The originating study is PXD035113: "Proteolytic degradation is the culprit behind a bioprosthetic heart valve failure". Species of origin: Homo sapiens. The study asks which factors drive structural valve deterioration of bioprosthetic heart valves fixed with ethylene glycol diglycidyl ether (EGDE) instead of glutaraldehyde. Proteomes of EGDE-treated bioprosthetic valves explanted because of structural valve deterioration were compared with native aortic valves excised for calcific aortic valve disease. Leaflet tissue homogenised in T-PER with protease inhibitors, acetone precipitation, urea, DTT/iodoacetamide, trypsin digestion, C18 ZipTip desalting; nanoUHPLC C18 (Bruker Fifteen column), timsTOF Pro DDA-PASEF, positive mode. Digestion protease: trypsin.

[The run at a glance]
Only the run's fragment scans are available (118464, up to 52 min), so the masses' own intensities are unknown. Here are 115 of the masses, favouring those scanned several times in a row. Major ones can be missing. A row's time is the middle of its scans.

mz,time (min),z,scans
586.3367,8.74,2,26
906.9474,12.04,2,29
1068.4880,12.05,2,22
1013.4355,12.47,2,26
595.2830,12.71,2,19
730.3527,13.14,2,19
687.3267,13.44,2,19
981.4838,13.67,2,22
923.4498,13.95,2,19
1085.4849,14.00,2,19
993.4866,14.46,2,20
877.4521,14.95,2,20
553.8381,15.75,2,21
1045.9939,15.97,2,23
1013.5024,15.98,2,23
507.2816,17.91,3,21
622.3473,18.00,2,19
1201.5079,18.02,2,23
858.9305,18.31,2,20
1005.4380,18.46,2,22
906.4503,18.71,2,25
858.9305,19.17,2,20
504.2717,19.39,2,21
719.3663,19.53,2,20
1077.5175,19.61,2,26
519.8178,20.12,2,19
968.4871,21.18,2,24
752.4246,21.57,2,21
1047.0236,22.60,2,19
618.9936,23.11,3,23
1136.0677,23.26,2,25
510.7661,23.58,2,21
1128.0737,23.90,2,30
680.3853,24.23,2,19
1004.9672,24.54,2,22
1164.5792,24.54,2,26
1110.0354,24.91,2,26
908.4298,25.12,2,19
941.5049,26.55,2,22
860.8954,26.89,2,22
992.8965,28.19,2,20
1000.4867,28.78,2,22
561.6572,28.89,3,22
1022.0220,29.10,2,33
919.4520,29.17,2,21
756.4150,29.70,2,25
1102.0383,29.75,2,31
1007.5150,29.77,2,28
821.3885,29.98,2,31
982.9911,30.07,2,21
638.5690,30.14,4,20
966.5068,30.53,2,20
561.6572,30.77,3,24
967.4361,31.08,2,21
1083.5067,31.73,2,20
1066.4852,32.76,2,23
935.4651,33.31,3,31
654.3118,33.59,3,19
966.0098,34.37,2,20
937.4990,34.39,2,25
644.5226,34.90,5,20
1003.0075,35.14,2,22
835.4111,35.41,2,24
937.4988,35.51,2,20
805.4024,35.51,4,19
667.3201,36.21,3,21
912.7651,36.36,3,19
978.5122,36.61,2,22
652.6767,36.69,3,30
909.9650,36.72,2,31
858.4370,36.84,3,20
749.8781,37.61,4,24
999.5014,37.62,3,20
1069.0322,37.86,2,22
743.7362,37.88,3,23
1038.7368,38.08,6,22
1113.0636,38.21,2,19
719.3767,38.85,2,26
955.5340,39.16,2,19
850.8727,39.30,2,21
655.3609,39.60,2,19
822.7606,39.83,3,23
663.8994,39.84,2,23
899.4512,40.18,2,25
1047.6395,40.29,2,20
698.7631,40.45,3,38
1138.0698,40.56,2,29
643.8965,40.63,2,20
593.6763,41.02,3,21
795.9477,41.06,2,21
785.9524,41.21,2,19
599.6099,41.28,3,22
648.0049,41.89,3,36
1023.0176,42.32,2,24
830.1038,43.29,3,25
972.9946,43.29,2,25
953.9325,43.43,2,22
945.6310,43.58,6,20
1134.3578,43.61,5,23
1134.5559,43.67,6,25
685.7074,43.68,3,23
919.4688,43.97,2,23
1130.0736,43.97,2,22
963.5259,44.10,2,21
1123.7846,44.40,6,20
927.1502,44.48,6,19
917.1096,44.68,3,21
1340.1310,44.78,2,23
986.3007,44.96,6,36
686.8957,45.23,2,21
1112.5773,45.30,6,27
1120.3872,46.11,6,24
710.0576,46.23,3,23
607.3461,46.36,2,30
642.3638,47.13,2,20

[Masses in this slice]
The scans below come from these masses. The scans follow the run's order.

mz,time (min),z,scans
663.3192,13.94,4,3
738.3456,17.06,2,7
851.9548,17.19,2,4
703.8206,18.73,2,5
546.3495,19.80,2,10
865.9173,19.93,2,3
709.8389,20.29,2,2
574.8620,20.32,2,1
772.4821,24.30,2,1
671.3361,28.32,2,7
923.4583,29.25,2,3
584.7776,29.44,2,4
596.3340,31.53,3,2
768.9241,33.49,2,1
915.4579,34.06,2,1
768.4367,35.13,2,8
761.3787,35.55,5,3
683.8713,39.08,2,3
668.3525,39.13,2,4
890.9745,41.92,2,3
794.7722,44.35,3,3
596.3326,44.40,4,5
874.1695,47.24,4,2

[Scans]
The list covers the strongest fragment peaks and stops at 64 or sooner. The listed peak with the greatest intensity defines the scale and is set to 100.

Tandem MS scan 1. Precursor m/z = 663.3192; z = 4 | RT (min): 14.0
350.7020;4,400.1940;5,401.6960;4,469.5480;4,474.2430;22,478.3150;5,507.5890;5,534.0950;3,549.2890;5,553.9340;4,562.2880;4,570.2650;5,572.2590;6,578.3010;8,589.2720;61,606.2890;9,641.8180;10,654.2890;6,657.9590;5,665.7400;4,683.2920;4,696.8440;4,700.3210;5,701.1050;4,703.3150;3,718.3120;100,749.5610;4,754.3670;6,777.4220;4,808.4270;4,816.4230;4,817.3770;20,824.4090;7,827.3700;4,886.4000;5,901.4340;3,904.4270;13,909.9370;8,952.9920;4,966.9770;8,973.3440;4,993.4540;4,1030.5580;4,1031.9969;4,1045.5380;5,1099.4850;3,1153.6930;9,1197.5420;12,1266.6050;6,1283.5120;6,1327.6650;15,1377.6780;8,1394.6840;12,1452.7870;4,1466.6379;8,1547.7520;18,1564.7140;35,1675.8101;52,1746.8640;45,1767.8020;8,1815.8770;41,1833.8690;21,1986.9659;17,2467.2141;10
Possible identities:
1. AVVVHAGEDDLGRGGNQASVEN[Deamidated]GNAGR, fairly high
Ions assigned: 718.3120 (y7) | 589.2720 (y6) | 1675.8101 (b17) | 1746.8640 (b18) | 1815.8770 (b19-H2O) | 474.2430 (y5) | 1833.8690 (b19) | 817.3770 (y8) | 1547.7520 (b16) | 904.4270 (y9) | 966.9770 (b20^2) | 400.1940 (y4-NH3) | 886.4000 (y9-H2O) | 993.4540 (b10)

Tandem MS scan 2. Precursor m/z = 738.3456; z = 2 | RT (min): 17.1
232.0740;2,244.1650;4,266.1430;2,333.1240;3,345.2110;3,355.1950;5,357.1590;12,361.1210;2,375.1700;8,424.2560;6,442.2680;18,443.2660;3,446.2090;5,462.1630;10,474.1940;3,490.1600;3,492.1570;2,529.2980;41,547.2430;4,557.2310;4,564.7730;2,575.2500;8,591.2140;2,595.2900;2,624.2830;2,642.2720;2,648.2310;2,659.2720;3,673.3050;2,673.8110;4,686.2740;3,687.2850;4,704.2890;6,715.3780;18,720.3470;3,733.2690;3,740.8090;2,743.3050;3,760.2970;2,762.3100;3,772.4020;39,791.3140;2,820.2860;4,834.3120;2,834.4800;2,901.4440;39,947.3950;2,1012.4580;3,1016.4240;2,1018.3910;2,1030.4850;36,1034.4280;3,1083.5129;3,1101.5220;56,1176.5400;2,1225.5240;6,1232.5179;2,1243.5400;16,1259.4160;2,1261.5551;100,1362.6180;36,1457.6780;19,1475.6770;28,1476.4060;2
Possible identities:
1. ITC[Carbamidomethyl]AEEGWSPTPK, high
Ions assigned: 1261.5551 (y11) | 1101.5220 (y10) | 529.2980 (y5) | 772.4020 (y7) | 901.4440 (y8) | 1362.6180 (y12) | 1030.4850 (y9) | 1475.6770 (precursor) | 442.2680 (y4) | 715.3780 (y6) | 1243.5400 (y11-H2O) | 357.1590 (b3-H2O) | 462.1630 (int(TC[Carbamidomethyl]AE)) | 575.2500 (b5) | 375.1700 (b3) | 424.2560 (y4-H2O) | 704.2890 (b6) | 446.2090 (b4) | 244.1650 (y2) | 345.2110 (y3) | 1083.5129 (y10-H2O) | 333.1240 (int(TC[Carbamidomethyl]A)) | 743.3050 (b7-H2O) | 490.1600 (int(C[Carbamidomethyl]AEE)) | 1034.4280 (b9) | 686.2740 (b6-H2O) | 947.3950 (b8) | 1016.4240 (b9-H2O) | 361.1210 (int(C[Carbamidomethyl]AE)) | 1232.5179 (b11) | 232.0740 (int(C[Carbamidomethyl]A))

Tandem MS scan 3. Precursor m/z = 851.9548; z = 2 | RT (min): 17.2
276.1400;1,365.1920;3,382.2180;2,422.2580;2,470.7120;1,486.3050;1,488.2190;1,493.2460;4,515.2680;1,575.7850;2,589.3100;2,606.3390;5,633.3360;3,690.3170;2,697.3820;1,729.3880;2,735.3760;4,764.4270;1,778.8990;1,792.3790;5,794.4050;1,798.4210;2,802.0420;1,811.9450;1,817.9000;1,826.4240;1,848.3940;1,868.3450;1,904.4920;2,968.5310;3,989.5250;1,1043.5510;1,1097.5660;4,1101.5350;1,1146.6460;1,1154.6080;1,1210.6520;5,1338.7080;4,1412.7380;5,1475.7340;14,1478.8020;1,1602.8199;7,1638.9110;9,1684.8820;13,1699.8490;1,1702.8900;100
Possible identities:
1. LNHQLEGLTFQM[Oxidation]KK, high
Ions assigned: 1702.8900 (precursor) | 1210.6520 (y10) | 606.3390 (b5) | 1338.7080 (y11) | 493.2460 (b4) | 1097.5660 (y9) | 735.3760 (b6) | 968.5310 (y8) | 365.1920 (b3) | 589.3100 (b5-NH3) | 729.3880 (y12-H2O^2) | 798.4210 (y6) | 1146.6460 (y10-CH4SO) | 486.3050 (y4-CH4SO) | 697.3820 (y5) | 778.8990 (b13^2)

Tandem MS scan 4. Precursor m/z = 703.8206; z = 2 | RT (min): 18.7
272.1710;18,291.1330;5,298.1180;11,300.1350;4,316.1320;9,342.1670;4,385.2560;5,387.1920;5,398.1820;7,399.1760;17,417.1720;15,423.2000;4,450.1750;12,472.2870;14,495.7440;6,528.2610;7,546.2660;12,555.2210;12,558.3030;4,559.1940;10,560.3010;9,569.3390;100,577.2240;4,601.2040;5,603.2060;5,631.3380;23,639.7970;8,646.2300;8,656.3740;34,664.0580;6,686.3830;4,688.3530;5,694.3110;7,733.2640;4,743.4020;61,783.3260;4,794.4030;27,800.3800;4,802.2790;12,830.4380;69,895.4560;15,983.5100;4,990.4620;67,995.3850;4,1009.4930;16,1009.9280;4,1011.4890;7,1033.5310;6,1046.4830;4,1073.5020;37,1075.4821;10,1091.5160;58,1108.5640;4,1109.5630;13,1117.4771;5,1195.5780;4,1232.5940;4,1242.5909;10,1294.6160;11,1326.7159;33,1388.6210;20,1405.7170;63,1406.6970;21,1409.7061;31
Possible identities:
1. EWTC[Carbamidomethyl]SSSPSLPR, high
Ions assigned: 569.3390 (y5) | 830.4380 (y8) | 990.4620 (y9) | 743.4020 (y7) | 1091.5160 (y10) | 1073.5020 (y10-H2O) | 656.3740 (y6) | 272.1710 (y2) | 417.1720 (b3) | 472.2870 (y4) | 546.2660 (y10^2) | 298.1180 (b2-H2O) | 559.1940 (b4-H2O) | 316.1320 (b2) | 646.2300 (b5-H2O) | 495.7440 (y9^2) | 1117.4771 (b10-H2O) | 385.2560 (y3) | 733.2640 (b6-H2O)
Looks chimeric with: LGEVNTYAGDLQK/2 at m/z 704.36, with 560.3010 (y5) | 631.3380 (y6) | 794.4030 (y7) | 895.4560 (y8) | 1009.4930 (y9) | 1108.5640 (y10)

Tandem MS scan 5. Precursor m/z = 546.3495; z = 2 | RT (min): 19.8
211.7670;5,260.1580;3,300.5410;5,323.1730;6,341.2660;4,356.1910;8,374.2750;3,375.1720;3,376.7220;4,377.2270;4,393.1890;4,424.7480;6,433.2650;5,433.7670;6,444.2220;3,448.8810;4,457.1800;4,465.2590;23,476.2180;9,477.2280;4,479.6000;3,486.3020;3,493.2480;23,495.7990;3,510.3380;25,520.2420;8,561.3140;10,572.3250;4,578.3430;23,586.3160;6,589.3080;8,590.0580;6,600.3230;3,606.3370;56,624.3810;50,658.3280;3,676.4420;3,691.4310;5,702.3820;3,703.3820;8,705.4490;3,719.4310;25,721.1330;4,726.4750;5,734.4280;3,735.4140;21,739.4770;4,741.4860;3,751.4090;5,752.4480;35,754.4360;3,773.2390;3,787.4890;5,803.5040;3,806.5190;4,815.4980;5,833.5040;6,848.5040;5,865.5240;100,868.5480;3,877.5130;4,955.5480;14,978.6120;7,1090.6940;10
Possible identities:
1. LILQNHILK, high
Ions assigned: 865.5240 (y7) | 624.3810 (y5) | 752.4480 (y6) | 510.3380 (y4) | 719.4310 (b6) | 493.2480 (int(LQNH)) | 735.4140 (y6-NH3) | 356.1910 (int(LQN)) | 978.6120 (y8) | 424.7480 (y7-NH3^2) | 848.5040 (y7-NH3) | 433.2650 (y7^2) | 376.7220 (y6^2) | 702.3820 (b6-NH3)

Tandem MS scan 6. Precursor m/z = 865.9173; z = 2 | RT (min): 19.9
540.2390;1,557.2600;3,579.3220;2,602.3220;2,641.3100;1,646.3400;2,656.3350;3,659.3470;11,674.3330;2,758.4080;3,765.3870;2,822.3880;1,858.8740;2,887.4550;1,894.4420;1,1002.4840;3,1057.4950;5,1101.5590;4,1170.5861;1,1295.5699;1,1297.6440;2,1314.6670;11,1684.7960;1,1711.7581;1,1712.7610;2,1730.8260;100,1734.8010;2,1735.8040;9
Possible identities:
1. SKEDTIYEADLQYR, fairly high
Ions assigned: 1730.8260 (precursor) | 1057.4950 (y8) | 656.3350 (b6-H2O) | 765.3870 (y6) | 579.3220 (y4) | 674.3330 (b6) | 646.3400 (a6) | 894.4420 (y7) | 1170.5861 (y9) | 822.3880 (y13^2)

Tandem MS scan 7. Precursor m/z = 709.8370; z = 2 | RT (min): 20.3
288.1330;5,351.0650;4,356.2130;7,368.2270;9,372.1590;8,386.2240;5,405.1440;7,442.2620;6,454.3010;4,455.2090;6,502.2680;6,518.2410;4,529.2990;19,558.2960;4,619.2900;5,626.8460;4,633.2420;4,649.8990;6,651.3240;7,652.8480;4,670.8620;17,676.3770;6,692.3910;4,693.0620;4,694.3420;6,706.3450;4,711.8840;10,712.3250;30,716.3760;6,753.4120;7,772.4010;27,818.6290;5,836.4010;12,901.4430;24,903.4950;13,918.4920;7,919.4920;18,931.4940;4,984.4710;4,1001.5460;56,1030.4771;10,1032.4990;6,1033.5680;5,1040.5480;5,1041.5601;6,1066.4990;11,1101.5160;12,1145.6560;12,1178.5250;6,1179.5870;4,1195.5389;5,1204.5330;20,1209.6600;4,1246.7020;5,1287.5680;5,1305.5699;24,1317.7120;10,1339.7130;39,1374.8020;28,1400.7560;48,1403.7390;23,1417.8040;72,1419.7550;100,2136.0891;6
Against scan 2, this peptide measures about 57.02 Da lighter. Shared peaks include scan 2's y4, y5, y7, y8, y9 and y10. Shifted by that mass: that scan's y11 to 1204.5330.
Possible identities:
1. ITCAEEGWSPTPK, high
Ions assigned: 772.4010 (y7) | 1305.5699 (y12) | 901.4430 (y8) | 1204.5330 (y11) | 529.2990 (y5) | 1101.5160 (y10) | 1030.4771 (y9) | 442.2620 (y4) | 1287.5680 (y12-H2O)

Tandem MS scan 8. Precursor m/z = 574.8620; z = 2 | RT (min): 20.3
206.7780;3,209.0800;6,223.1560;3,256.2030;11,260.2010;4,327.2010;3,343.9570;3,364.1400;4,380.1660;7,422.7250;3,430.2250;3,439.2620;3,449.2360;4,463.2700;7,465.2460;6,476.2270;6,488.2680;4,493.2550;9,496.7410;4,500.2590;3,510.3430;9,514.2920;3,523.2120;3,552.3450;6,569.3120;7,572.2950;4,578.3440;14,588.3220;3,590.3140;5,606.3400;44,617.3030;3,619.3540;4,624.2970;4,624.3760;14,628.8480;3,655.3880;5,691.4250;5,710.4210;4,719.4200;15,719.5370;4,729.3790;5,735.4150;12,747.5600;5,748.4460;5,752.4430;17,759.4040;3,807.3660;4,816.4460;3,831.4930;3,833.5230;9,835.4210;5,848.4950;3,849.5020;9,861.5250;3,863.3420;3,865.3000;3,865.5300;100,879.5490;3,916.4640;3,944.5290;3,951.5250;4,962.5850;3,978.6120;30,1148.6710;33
Compared with scan 5, the neutral mass is about 57.02 Da heavier. The peaks in common include that scan's y4, y6, y7 and y8.
Possible identities:
1. [Carbamidomethyl]-LILQNHILK, fairly high
Ions assigned: 865.5300 (y7) | 978.6120 (y8) | 752.4430 (y6) | 735.4150 (y6-NH3) | 256.2030 (a2) | 493.2550 (int(LQNH)) | 510.3430 (y4) | 380.1660 (int(QNH)) | 260.2010 (y2) | 848.4950 (y7-NH3)

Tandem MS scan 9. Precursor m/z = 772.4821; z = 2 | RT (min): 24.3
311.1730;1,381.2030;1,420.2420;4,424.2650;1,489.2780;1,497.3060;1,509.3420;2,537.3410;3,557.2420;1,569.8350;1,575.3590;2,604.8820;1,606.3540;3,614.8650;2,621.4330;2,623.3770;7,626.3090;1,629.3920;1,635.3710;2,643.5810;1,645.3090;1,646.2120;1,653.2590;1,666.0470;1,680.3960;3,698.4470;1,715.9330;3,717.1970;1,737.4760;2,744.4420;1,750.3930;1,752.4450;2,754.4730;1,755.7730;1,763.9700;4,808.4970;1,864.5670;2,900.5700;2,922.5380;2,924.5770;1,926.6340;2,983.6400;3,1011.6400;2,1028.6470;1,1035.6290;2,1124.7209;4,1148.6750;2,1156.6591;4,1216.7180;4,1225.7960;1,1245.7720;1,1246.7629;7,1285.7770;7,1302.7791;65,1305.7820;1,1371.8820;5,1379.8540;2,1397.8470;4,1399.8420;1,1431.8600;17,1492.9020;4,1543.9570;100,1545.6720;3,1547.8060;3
Possible identities:
1. LKGPLLNKFLTTAK, high
Ions assigned: 1543.9570 (precursor) | 1302.7791 (y12) | 1285.7770 (y12-NH3) | 623.3770 (y11^2) | 1397.8470 (b13) | 1124.7209 (b10) | 763.9700 (precursor-NH3^2) | 420.2420 (y4) | 680.3960 (y6) | 715.9330 (y13^2) | 983.6400 (a9) | 509.3420 (b5) | 1379.8540 (b13-H2O) | 864.5670 (b8) | 614.8650 (y11-NH3^2) | 922.5380 (y8) | 1035.6290 (y9) | 1011.6400 (b9) | 808.4970 (y7) | 604.8820 (b11-NH3^2) | 497.3060 (b9-H2O^2) | 1245.7720 (y11)

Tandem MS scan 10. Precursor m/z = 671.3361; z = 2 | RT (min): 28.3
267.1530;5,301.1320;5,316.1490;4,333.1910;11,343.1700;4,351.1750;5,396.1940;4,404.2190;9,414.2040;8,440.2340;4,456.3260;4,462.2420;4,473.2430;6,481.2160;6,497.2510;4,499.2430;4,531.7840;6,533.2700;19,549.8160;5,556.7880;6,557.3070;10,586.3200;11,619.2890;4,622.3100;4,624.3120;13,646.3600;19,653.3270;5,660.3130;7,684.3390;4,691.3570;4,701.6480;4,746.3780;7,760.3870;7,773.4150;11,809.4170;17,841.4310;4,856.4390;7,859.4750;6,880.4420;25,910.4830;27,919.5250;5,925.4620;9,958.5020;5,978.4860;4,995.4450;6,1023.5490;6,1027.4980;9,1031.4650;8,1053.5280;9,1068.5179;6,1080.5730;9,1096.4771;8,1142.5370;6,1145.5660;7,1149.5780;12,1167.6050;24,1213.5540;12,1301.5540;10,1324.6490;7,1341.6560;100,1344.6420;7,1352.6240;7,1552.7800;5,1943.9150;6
Possible identities:
1. SSSGLTYIAEWK, high
Ions assigned: 910.4830 (y7) | 880.4420 (b9) | 1167.6050 (y10) | 533.2700 (y4) | 646.3600 (y5) | 809.4170 (b8) | 1149.5780 (y10-H2O) | 333.1910 (y2) | 1080.5730 (y9) | 414.2040 (b5-H2O) | 1023.5490 (y8) | 531.7840 (y9-H2O^2) | 462.2420 (y3)

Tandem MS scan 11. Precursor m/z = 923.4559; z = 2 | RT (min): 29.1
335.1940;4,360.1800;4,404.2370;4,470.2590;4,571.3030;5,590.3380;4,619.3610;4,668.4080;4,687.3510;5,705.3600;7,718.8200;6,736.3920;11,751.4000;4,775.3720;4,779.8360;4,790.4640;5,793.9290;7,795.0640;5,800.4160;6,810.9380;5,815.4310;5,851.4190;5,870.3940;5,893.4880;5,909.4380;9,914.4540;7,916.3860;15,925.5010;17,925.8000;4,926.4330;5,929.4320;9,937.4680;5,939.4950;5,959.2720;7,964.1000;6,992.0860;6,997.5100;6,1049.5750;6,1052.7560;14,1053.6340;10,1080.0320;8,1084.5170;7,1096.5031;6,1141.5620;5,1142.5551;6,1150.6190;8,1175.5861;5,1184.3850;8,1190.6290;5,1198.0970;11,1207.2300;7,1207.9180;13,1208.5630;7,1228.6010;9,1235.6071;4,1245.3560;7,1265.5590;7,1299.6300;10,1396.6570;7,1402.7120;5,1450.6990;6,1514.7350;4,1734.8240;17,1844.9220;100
Possible identities:
1. IFASQASGFSDALTGM[Oxidation]VK, fairly high
Ions assigned: 1299.6300 (y13) | 1228.6010 (y12) | 909.4380 (b9) | 1084.5170 (y10) | 705.3600 (b7) | 1396.6570 (b14) | 914.4540 (precursor-H2O^2) | 937.4680 (y9) | 687.3510 (b7-H2O) | 1141.5620 (y11) | 1514.7350 (y15)

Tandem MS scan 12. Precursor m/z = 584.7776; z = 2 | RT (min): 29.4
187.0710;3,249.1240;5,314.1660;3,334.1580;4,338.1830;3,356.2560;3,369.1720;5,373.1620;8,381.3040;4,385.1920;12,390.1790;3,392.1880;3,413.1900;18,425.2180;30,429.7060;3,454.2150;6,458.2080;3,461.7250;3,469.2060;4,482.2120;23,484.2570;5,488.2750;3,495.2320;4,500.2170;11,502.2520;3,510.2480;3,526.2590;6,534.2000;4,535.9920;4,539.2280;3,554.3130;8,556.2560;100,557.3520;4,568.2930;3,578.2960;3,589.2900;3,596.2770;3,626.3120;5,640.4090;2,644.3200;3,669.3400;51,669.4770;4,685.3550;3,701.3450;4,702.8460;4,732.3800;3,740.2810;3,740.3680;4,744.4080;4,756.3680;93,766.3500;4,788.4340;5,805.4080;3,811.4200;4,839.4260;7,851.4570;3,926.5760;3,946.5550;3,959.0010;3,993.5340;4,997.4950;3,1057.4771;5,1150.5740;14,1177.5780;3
Possible identities:
1. E[Dehydrated]GMLSIMSYR, medium
Ions assigned: 556.2560 (y4) | 756.3680 (y6) | 669.3400 (y5) | 425.2180 (y3) | 482.2120 (b5-H2O) | 413.1900 (b4) | 385.1920 (a4) | 500.2170 (b5) | 495.2320 (int(IMSY)) | 851.4570 (y7-H2O) | 539.2280 (y4-NH3) | 338.1830 (y2)

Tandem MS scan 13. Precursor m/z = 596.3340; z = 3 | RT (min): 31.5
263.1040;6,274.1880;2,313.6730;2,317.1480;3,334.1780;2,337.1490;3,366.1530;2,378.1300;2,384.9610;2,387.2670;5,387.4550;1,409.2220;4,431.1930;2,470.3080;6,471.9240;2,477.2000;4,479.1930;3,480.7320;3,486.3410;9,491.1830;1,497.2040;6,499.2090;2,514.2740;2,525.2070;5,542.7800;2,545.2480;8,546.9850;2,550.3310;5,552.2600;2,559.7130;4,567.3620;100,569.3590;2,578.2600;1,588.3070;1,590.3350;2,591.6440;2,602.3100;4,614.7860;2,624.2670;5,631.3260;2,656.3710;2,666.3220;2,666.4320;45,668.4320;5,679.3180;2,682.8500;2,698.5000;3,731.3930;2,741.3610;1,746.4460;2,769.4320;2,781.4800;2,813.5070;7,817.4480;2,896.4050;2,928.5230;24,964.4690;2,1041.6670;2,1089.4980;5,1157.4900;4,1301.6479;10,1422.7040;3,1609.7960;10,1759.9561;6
Possible identities:
1. NKRDTMVEDLVVLVR, fairly high
Ions assigned: 1301.6479 (b11) | 486.3410 (y4) | 545.2480 (b9^2) | 813.5070 (y7) | 1089.4980 (b9) | 387.2670 (y3) | 698.5000 (y6) | 514.2740 (b4) | 590.3350 (precursor-H2O^3) | 274.1880 (y2)
Looks chimeric with: DFDFVPPVVR/2 at m/z 595.81, with 263.1040 (b2) | 378.1300 (b3) | 470.3080 (y4) | 567.3620 (y5) | 624.2670 (b5) | 666.4320 (y6) | 928.5230 (y8)

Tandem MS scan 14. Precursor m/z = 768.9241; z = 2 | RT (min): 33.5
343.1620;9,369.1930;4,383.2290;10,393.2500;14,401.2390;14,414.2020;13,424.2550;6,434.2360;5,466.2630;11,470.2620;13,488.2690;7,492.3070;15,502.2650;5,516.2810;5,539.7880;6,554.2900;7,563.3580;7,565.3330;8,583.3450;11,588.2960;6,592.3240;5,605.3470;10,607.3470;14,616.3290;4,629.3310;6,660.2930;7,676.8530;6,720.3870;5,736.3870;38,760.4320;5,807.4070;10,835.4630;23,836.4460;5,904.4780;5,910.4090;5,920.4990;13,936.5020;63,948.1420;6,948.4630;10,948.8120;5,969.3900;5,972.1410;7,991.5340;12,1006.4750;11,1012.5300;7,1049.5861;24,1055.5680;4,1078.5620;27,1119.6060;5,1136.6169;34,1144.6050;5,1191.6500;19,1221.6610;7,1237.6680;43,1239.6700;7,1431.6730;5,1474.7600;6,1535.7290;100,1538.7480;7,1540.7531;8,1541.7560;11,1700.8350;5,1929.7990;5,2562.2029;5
Possible identities:
1. VSITSITVEN[Deamidated]VFVK, fairly high
Ions assigned: 936.5020 (y8) | 1237.6680 (y11) | 736.3870 (y6) | 1136.6169 (y10) | 1049.5861 (y9) | 835.4630 (y7) | 401.2390 (b4) | 607.3470 (y5) | 393.2500 (y3) | 470.2620 (b5-H2O) | 583.3450 (b6-H2O) | 383.2290 (b4-H2O) | 488.2690 (b5) | 1144.6050 (b11)

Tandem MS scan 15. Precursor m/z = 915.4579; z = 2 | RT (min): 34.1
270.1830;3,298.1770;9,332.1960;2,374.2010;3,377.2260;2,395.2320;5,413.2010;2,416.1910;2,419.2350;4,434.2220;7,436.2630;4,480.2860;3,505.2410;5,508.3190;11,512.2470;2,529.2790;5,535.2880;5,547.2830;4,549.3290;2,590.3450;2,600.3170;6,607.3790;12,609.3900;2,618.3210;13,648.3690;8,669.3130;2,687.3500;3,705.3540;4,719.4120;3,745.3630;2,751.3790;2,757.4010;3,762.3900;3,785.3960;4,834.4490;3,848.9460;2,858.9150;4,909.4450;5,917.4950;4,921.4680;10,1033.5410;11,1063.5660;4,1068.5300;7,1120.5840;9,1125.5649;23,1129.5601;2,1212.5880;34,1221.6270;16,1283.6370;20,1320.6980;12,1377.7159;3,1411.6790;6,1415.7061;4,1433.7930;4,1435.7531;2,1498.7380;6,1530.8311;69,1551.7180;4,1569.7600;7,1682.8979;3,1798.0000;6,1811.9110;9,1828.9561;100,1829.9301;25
Compared with scan 11, the neutral mass is about 16.00 Da lighter. Shared peaks include that scan's b7 and b9. Moved by the same mass: that scan's y9 to 921.4680, y10 to 1068.5300, y11 to 1125.5649, y12 to 1212.5880, y13 to 1283.6370.
Possible identities:
1. IFASQASGFSDALTGMVK, high
Ions assigned: 1212.5880 (y12) | 1125.5649 (y11) | 1283.6370 (y13) | 618.3210 (b6) | 921.4680 (y9) | 648.3690 (y6) | 1569.7600 (y16) | 1068.5300 (y10) | 600.3170 (b6-H2O) | 1411.6790 (y14) | 1498.7380 (y15) | 535.2880 (y5) | 529.2790 (b5-H2O) | 909.4450 (b9) | 547.2830 (b5) | 419.2350 (b4) | 858.9150 (y17^2) | 785.3960 (y16^2) | 705.3540 (b7) | 1551.7180 (y16-H2O) | 834.4490 (y8) | 762.3900 (b8) | 719.4120 (y7) | 687.3500 (b7-H2O) | 745.3630 (b8-NH3) | 332.1960 (b3) | 377.2260 (y3)

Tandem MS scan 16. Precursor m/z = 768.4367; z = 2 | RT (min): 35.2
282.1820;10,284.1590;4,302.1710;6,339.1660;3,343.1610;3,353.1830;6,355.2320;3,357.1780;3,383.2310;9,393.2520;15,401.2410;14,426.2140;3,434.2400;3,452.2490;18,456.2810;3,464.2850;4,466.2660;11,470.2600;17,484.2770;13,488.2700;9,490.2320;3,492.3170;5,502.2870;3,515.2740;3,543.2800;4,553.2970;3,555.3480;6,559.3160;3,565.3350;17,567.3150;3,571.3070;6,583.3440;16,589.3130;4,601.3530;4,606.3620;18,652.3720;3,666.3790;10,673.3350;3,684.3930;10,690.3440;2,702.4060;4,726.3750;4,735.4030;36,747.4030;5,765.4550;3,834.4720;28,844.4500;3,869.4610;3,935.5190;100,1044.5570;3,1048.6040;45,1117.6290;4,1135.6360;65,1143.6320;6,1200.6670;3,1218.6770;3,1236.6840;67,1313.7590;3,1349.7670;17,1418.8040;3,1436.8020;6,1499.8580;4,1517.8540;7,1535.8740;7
Compared with scan 14, this peptide measures about 0.97 Da lighter. The peaks in common include scan 14's b4, b5 and y3. Moved by the same mass: that scan's b11 to 1143.6320, y5 to 606.3620, y6 to 735.4030, y7 to 834.4720, y8 to 935.5190.
Possible identities:
1. VSITSITVENVFVK, high
Ions assigned: 935.5190 (y8) | 1236.6840 (y11) | 1135.6360 (y10) | 1048.6040 (y9) | 735.4030 (y6) | 834.4720 (y7) | 606.3620 (y5) | 470.2600 (b5-H2O) | 1349.7670 (y12) | 583.3440 (b6-H2O) | 393.2520 (y3) | 401.2410 (b4) | 666.3790 (y12-H2O^2) | 684.3930 (b7-H2O) | 282.1820 (b3-H2O) | 383.2310 (b4-H2O) | 488.2700 (b5) | 1535.8740 (precursor) | 302.1710 (int(SIT)) | 1436.8020 (y13) | 1143.6320 (b11) | 492.3170 (y4) | 1117.6290 (y10-H2O) | 601.3530 (b6) | 284.1590 (int(SIT-H2O)) | 702.4060 (b7) | 490.2320 (int(ENVF)) | 1044.5570 (b10) | 559.3160 (y10-H2O^2) | 1218.6770 (y11-H2O) | 343.1610 (int(VEN))

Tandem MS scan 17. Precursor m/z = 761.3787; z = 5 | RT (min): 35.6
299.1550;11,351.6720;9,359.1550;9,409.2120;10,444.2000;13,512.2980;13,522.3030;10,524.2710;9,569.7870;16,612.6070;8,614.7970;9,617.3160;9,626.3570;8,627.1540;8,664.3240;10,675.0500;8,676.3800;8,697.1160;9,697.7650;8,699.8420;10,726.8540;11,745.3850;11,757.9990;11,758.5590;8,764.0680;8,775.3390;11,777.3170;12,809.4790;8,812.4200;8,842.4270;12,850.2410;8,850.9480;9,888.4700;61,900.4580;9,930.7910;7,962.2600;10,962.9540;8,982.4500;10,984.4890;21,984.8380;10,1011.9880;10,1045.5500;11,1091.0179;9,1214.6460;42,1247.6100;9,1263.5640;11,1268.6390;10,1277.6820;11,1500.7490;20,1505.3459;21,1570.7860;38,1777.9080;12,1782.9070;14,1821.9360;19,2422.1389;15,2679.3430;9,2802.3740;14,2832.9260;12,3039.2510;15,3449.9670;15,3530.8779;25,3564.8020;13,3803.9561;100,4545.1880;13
Possible identities:
1. THGLLGQFFHPIGFEVSDIHPGSDPTKPDATMVVR, fairly high
Ions assigned: 888.4700 (y8) | 1214.6460 (y11) | 1570.7860 (y15) | 984.4890 (b9-NH3) | 569.7870 (b10^2) | 1782.9070 (y33^2) | 2802.3740 (y26) | 3564.8020 (y33) | 522.3030 (b5) | 409.2120 (b4) | 1011.9880 (y19^2) | 699.8420 (y13-H2O^2) | 524.2710 (y15^3) | 676.3800 (y6)

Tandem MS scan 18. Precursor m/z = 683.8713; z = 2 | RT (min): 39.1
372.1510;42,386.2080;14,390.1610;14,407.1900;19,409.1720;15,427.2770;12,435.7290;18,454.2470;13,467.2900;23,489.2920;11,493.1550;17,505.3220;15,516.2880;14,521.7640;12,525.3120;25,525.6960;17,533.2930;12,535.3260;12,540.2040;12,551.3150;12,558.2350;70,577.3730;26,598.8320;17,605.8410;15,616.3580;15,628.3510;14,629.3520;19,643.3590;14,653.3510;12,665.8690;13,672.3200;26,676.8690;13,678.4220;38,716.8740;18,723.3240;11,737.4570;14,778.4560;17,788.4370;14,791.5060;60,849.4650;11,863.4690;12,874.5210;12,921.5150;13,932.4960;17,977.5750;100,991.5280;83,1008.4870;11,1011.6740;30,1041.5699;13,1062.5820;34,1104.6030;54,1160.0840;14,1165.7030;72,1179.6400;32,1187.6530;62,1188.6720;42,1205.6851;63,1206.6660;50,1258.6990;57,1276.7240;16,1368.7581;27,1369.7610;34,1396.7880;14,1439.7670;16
Possible identities:
1. [Carbamidomethyl]-GSSTWLTAFVLK, very low
Ions assigned: 977.5750 (y8) | 558.2350 (b5-H2O) | 791.5060 (y7) | 372.1510 (b4-H2O) | 678.4220 (y6) | 577.3730 (y5) | 390.1610 (b4) | 1008.4870 (b9) | 489.2920 (y8^2)

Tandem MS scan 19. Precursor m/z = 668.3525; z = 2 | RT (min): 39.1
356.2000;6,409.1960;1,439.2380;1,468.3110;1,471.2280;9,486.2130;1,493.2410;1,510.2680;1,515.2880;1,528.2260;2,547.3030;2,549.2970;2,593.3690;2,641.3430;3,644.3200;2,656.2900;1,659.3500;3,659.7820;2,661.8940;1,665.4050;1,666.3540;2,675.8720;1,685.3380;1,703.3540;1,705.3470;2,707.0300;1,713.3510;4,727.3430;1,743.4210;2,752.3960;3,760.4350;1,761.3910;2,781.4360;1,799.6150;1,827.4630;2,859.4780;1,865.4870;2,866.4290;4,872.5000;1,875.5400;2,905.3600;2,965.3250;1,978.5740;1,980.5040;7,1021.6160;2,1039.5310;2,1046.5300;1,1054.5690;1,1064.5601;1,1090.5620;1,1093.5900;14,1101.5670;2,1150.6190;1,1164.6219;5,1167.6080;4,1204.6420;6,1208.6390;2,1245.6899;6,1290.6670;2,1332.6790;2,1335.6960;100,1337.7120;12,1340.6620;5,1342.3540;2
Possible identities:
1. ARLENEIATYR, fairly high
Ions assigned: 1335.6960 (precursor) | 980.5040 (b9-H2O) | 713.3510 (b6) | 866.4290 (y7) | 659.3500 (precursor-H2O^2) | 752.3960 (y6) | 1090.5620 (y9-H2O) | 510.2680 (y4) | 493.2410 (y4-NH3) | 439.2380 (y3)

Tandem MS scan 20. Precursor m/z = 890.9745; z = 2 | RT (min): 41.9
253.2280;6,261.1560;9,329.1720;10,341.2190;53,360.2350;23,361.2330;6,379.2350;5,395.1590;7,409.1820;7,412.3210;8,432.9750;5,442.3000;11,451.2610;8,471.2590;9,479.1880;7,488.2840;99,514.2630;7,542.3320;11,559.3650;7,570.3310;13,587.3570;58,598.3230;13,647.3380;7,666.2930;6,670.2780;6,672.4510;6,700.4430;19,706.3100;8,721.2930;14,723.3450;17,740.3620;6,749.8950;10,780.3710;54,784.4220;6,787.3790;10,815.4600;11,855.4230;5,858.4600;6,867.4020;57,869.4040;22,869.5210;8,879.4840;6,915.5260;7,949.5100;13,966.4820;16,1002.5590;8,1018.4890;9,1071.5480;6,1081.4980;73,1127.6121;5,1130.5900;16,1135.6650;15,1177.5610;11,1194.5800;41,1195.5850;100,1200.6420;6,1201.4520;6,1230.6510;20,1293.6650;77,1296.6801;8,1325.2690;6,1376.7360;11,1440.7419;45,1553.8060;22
Possible identities:
1. NILFVIDVSGSM[Oxidation]WGVK, fairly high
Ions assigned: 488.2840 (b4) | 1293.6650 (y12) | 1081.4980 (y10) | 587.3570 (b5) | 867.4020 (y8) | 780.3710 (y7) | 341.2190 (b3) | 1440.7419 (y13) | 1194.5800 (y11) | 1553.8060 (y14) | 700.4430 (b6) | 723.3450 (y6) | 966.4820 (y9) | 1130.5900 (y11-CH4SO) | 570.3310 (b5-NH3) | 1177.5610 (y11-NH3) | 815.4600 (b7) | 471.2590 (b4-NH3) | 706.3100 (y6-NH3) | 559.3650 (a5) | 647.3380 (y12^2) | 1127.6121 (b11-H2O)

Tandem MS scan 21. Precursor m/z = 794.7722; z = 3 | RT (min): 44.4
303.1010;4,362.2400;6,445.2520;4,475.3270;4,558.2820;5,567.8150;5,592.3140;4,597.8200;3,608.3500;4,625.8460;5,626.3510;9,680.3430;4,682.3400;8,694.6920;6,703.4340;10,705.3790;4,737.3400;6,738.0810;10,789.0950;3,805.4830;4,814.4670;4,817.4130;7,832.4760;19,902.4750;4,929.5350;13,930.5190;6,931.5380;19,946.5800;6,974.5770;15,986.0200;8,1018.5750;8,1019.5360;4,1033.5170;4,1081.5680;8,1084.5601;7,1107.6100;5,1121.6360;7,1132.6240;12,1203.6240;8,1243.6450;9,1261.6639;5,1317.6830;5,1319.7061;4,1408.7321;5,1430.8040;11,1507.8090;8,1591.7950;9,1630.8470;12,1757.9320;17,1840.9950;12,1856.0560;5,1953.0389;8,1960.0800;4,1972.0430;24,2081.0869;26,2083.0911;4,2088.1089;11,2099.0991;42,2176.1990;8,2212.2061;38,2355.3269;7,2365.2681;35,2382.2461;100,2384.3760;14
Possible identities:
1. GLLQNVHLVFENSVEDILSKK, high
Ions assigned: 2099.0991 (y18) | 2212.2061 (y19) | 2081.0869 (y18-H2O) | 931.5380 (y8) | 832.4760 (y7) | 1757.9320 (y15) | 974.5770 (b9) | 1132.6240 (y10) | 703.4340 (y6) | 1243.6450 (y11-H2O) | 1953.0389 (y17-H2O) | 986.0200 (y17^2) | 1018.5750 (y9) | 1507.8090 (y13) | 1121.6360 (b10) | 362.2400 (y3) | 946.5800 (a9) | 625.8460 (b11^2) | 1408.7321 (y12) | 1261.6639 (y11) | 475.3270 (y4) | 814.4670 (y7-H2O) | 608.3500 (b6-NH3) | 789.0950 (precursor-NH3^3)

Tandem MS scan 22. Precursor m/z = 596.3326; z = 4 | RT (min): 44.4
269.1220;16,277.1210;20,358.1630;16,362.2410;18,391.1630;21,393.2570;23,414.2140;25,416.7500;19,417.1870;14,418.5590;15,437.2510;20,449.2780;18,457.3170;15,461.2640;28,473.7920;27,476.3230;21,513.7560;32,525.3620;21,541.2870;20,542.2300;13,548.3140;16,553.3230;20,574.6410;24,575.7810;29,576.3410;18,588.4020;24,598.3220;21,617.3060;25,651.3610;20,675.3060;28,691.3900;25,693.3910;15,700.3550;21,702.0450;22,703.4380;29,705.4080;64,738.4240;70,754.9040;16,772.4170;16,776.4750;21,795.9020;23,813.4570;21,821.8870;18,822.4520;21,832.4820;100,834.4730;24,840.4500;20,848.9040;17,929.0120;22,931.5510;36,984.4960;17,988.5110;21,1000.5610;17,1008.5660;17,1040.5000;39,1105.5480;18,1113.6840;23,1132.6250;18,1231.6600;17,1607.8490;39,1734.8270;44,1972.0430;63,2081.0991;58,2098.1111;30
The same neutral mass as scan 21, in a different charge state and at about the same time. Recurring here: that scan's y3, y6, y7, y8 and y10.
Possible identities:
1. GLLQNVHLVFENSVEDILSKK, fairly high
Ions assigned: 832.4820 (y7) | 2081.0991 (y18-H2O) | 931.5510 (y8) | 703.4380 (y6) | 929.0120 (y16^2) | 391.1630 (int(FEN)) | 840.4500 (b15^2) | 362.2410 (y3) | 1132.6250 (y10) | 358.1630 (int(EDI)) | 457.3170 (y4-H2O)

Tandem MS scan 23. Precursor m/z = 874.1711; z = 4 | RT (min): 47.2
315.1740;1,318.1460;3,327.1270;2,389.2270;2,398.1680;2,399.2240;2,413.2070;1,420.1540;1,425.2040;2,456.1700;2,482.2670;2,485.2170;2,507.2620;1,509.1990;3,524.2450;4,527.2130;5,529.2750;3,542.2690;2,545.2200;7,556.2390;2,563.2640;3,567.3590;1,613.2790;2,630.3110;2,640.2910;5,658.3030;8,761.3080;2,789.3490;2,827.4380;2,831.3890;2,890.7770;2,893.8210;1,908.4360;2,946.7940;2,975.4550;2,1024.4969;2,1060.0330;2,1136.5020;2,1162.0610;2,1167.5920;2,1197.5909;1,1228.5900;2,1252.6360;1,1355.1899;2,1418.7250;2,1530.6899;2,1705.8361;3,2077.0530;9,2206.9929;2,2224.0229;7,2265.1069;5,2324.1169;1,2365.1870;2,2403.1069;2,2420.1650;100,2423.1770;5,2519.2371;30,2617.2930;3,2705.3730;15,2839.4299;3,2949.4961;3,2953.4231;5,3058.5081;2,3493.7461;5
Possible identities:
1. GSAEAELMSVVPVFYVFHYLETGNHWNIFH, fairly high
Ions assigned: 2420.1650 (y19) | 2519.2371 (y20) | 2705.3730 (y22) | 658.3030 (b7) | 2224.0229 (y17) | 545.2200 (b6) | 527.2130 (b6-H2O) | 640.2910 (b7-H2O) | 563.2640 (y9^2) | 2949.4961 (y24) | 318.1460 (int(MSV)) | 2403.1069 (y19-NH3) | 789.3490 (b8) | 975.4550 (b10) | 327.1270 (b4-H2O) | 1162.0610 (y18^2) | 630.3110 (a7) | 2206.9929 (y17-NH3) | 1530.6899 (y12) | 398.1680 (b5-H2O) | 507.2620 (int(PVFY)) | 1252.6360 (b13-H2O)

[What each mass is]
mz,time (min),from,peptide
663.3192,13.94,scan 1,AVVVHAGEDDLGRGGNQASVEN[Deamidated]GNAGR
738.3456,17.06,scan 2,ITC[Carbamidomethyl]AEEGWSPTPK
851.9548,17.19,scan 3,LNHQLEGLTFQM[Oxidation]KK
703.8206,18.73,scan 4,EWTC[Carbamidomethyl]SSSPSLPR
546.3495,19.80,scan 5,LILQNHILK
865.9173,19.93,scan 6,SKEDTIYEADLQYR
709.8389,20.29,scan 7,ITCAEEGWSPTPK
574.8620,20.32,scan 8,[Carbamidomethyl]-LILQNHILK
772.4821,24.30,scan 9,LKGPLLNKFLTTAK
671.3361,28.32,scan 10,SSSGLTYIAEWK
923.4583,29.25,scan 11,IFASQASGFSDALTGM[Oxidation]VK
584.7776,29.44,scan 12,E[Dehydrated]GMLSIMSYR (uncertain)
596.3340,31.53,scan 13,NKRDTMVEDLVVLVR
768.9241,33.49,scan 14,VSITSITVEN[Deamidated]VFVK
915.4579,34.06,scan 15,IFASQASGFSDALTGMVK
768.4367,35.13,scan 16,VSITSITVENVFVK
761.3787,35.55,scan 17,THGLLGQFFHPIGFEVSDIHPGSDPTKPDATMVVR
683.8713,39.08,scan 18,[Carbamidomethyl]-GSSTWLTAFVLK (only a guess)
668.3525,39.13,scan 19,ARLENEIATYR
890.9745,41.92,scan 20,NILFVIDVSGSM[Oxidation]WGVK
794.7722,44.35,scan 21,GLLQNVHLVFENSVEDILSKK
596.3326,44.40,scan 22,GLLQNVHLVFENSVEDILSKK
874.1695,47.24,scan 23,GSAEAELMSVVPVFYVFHYLETGNHWNIFH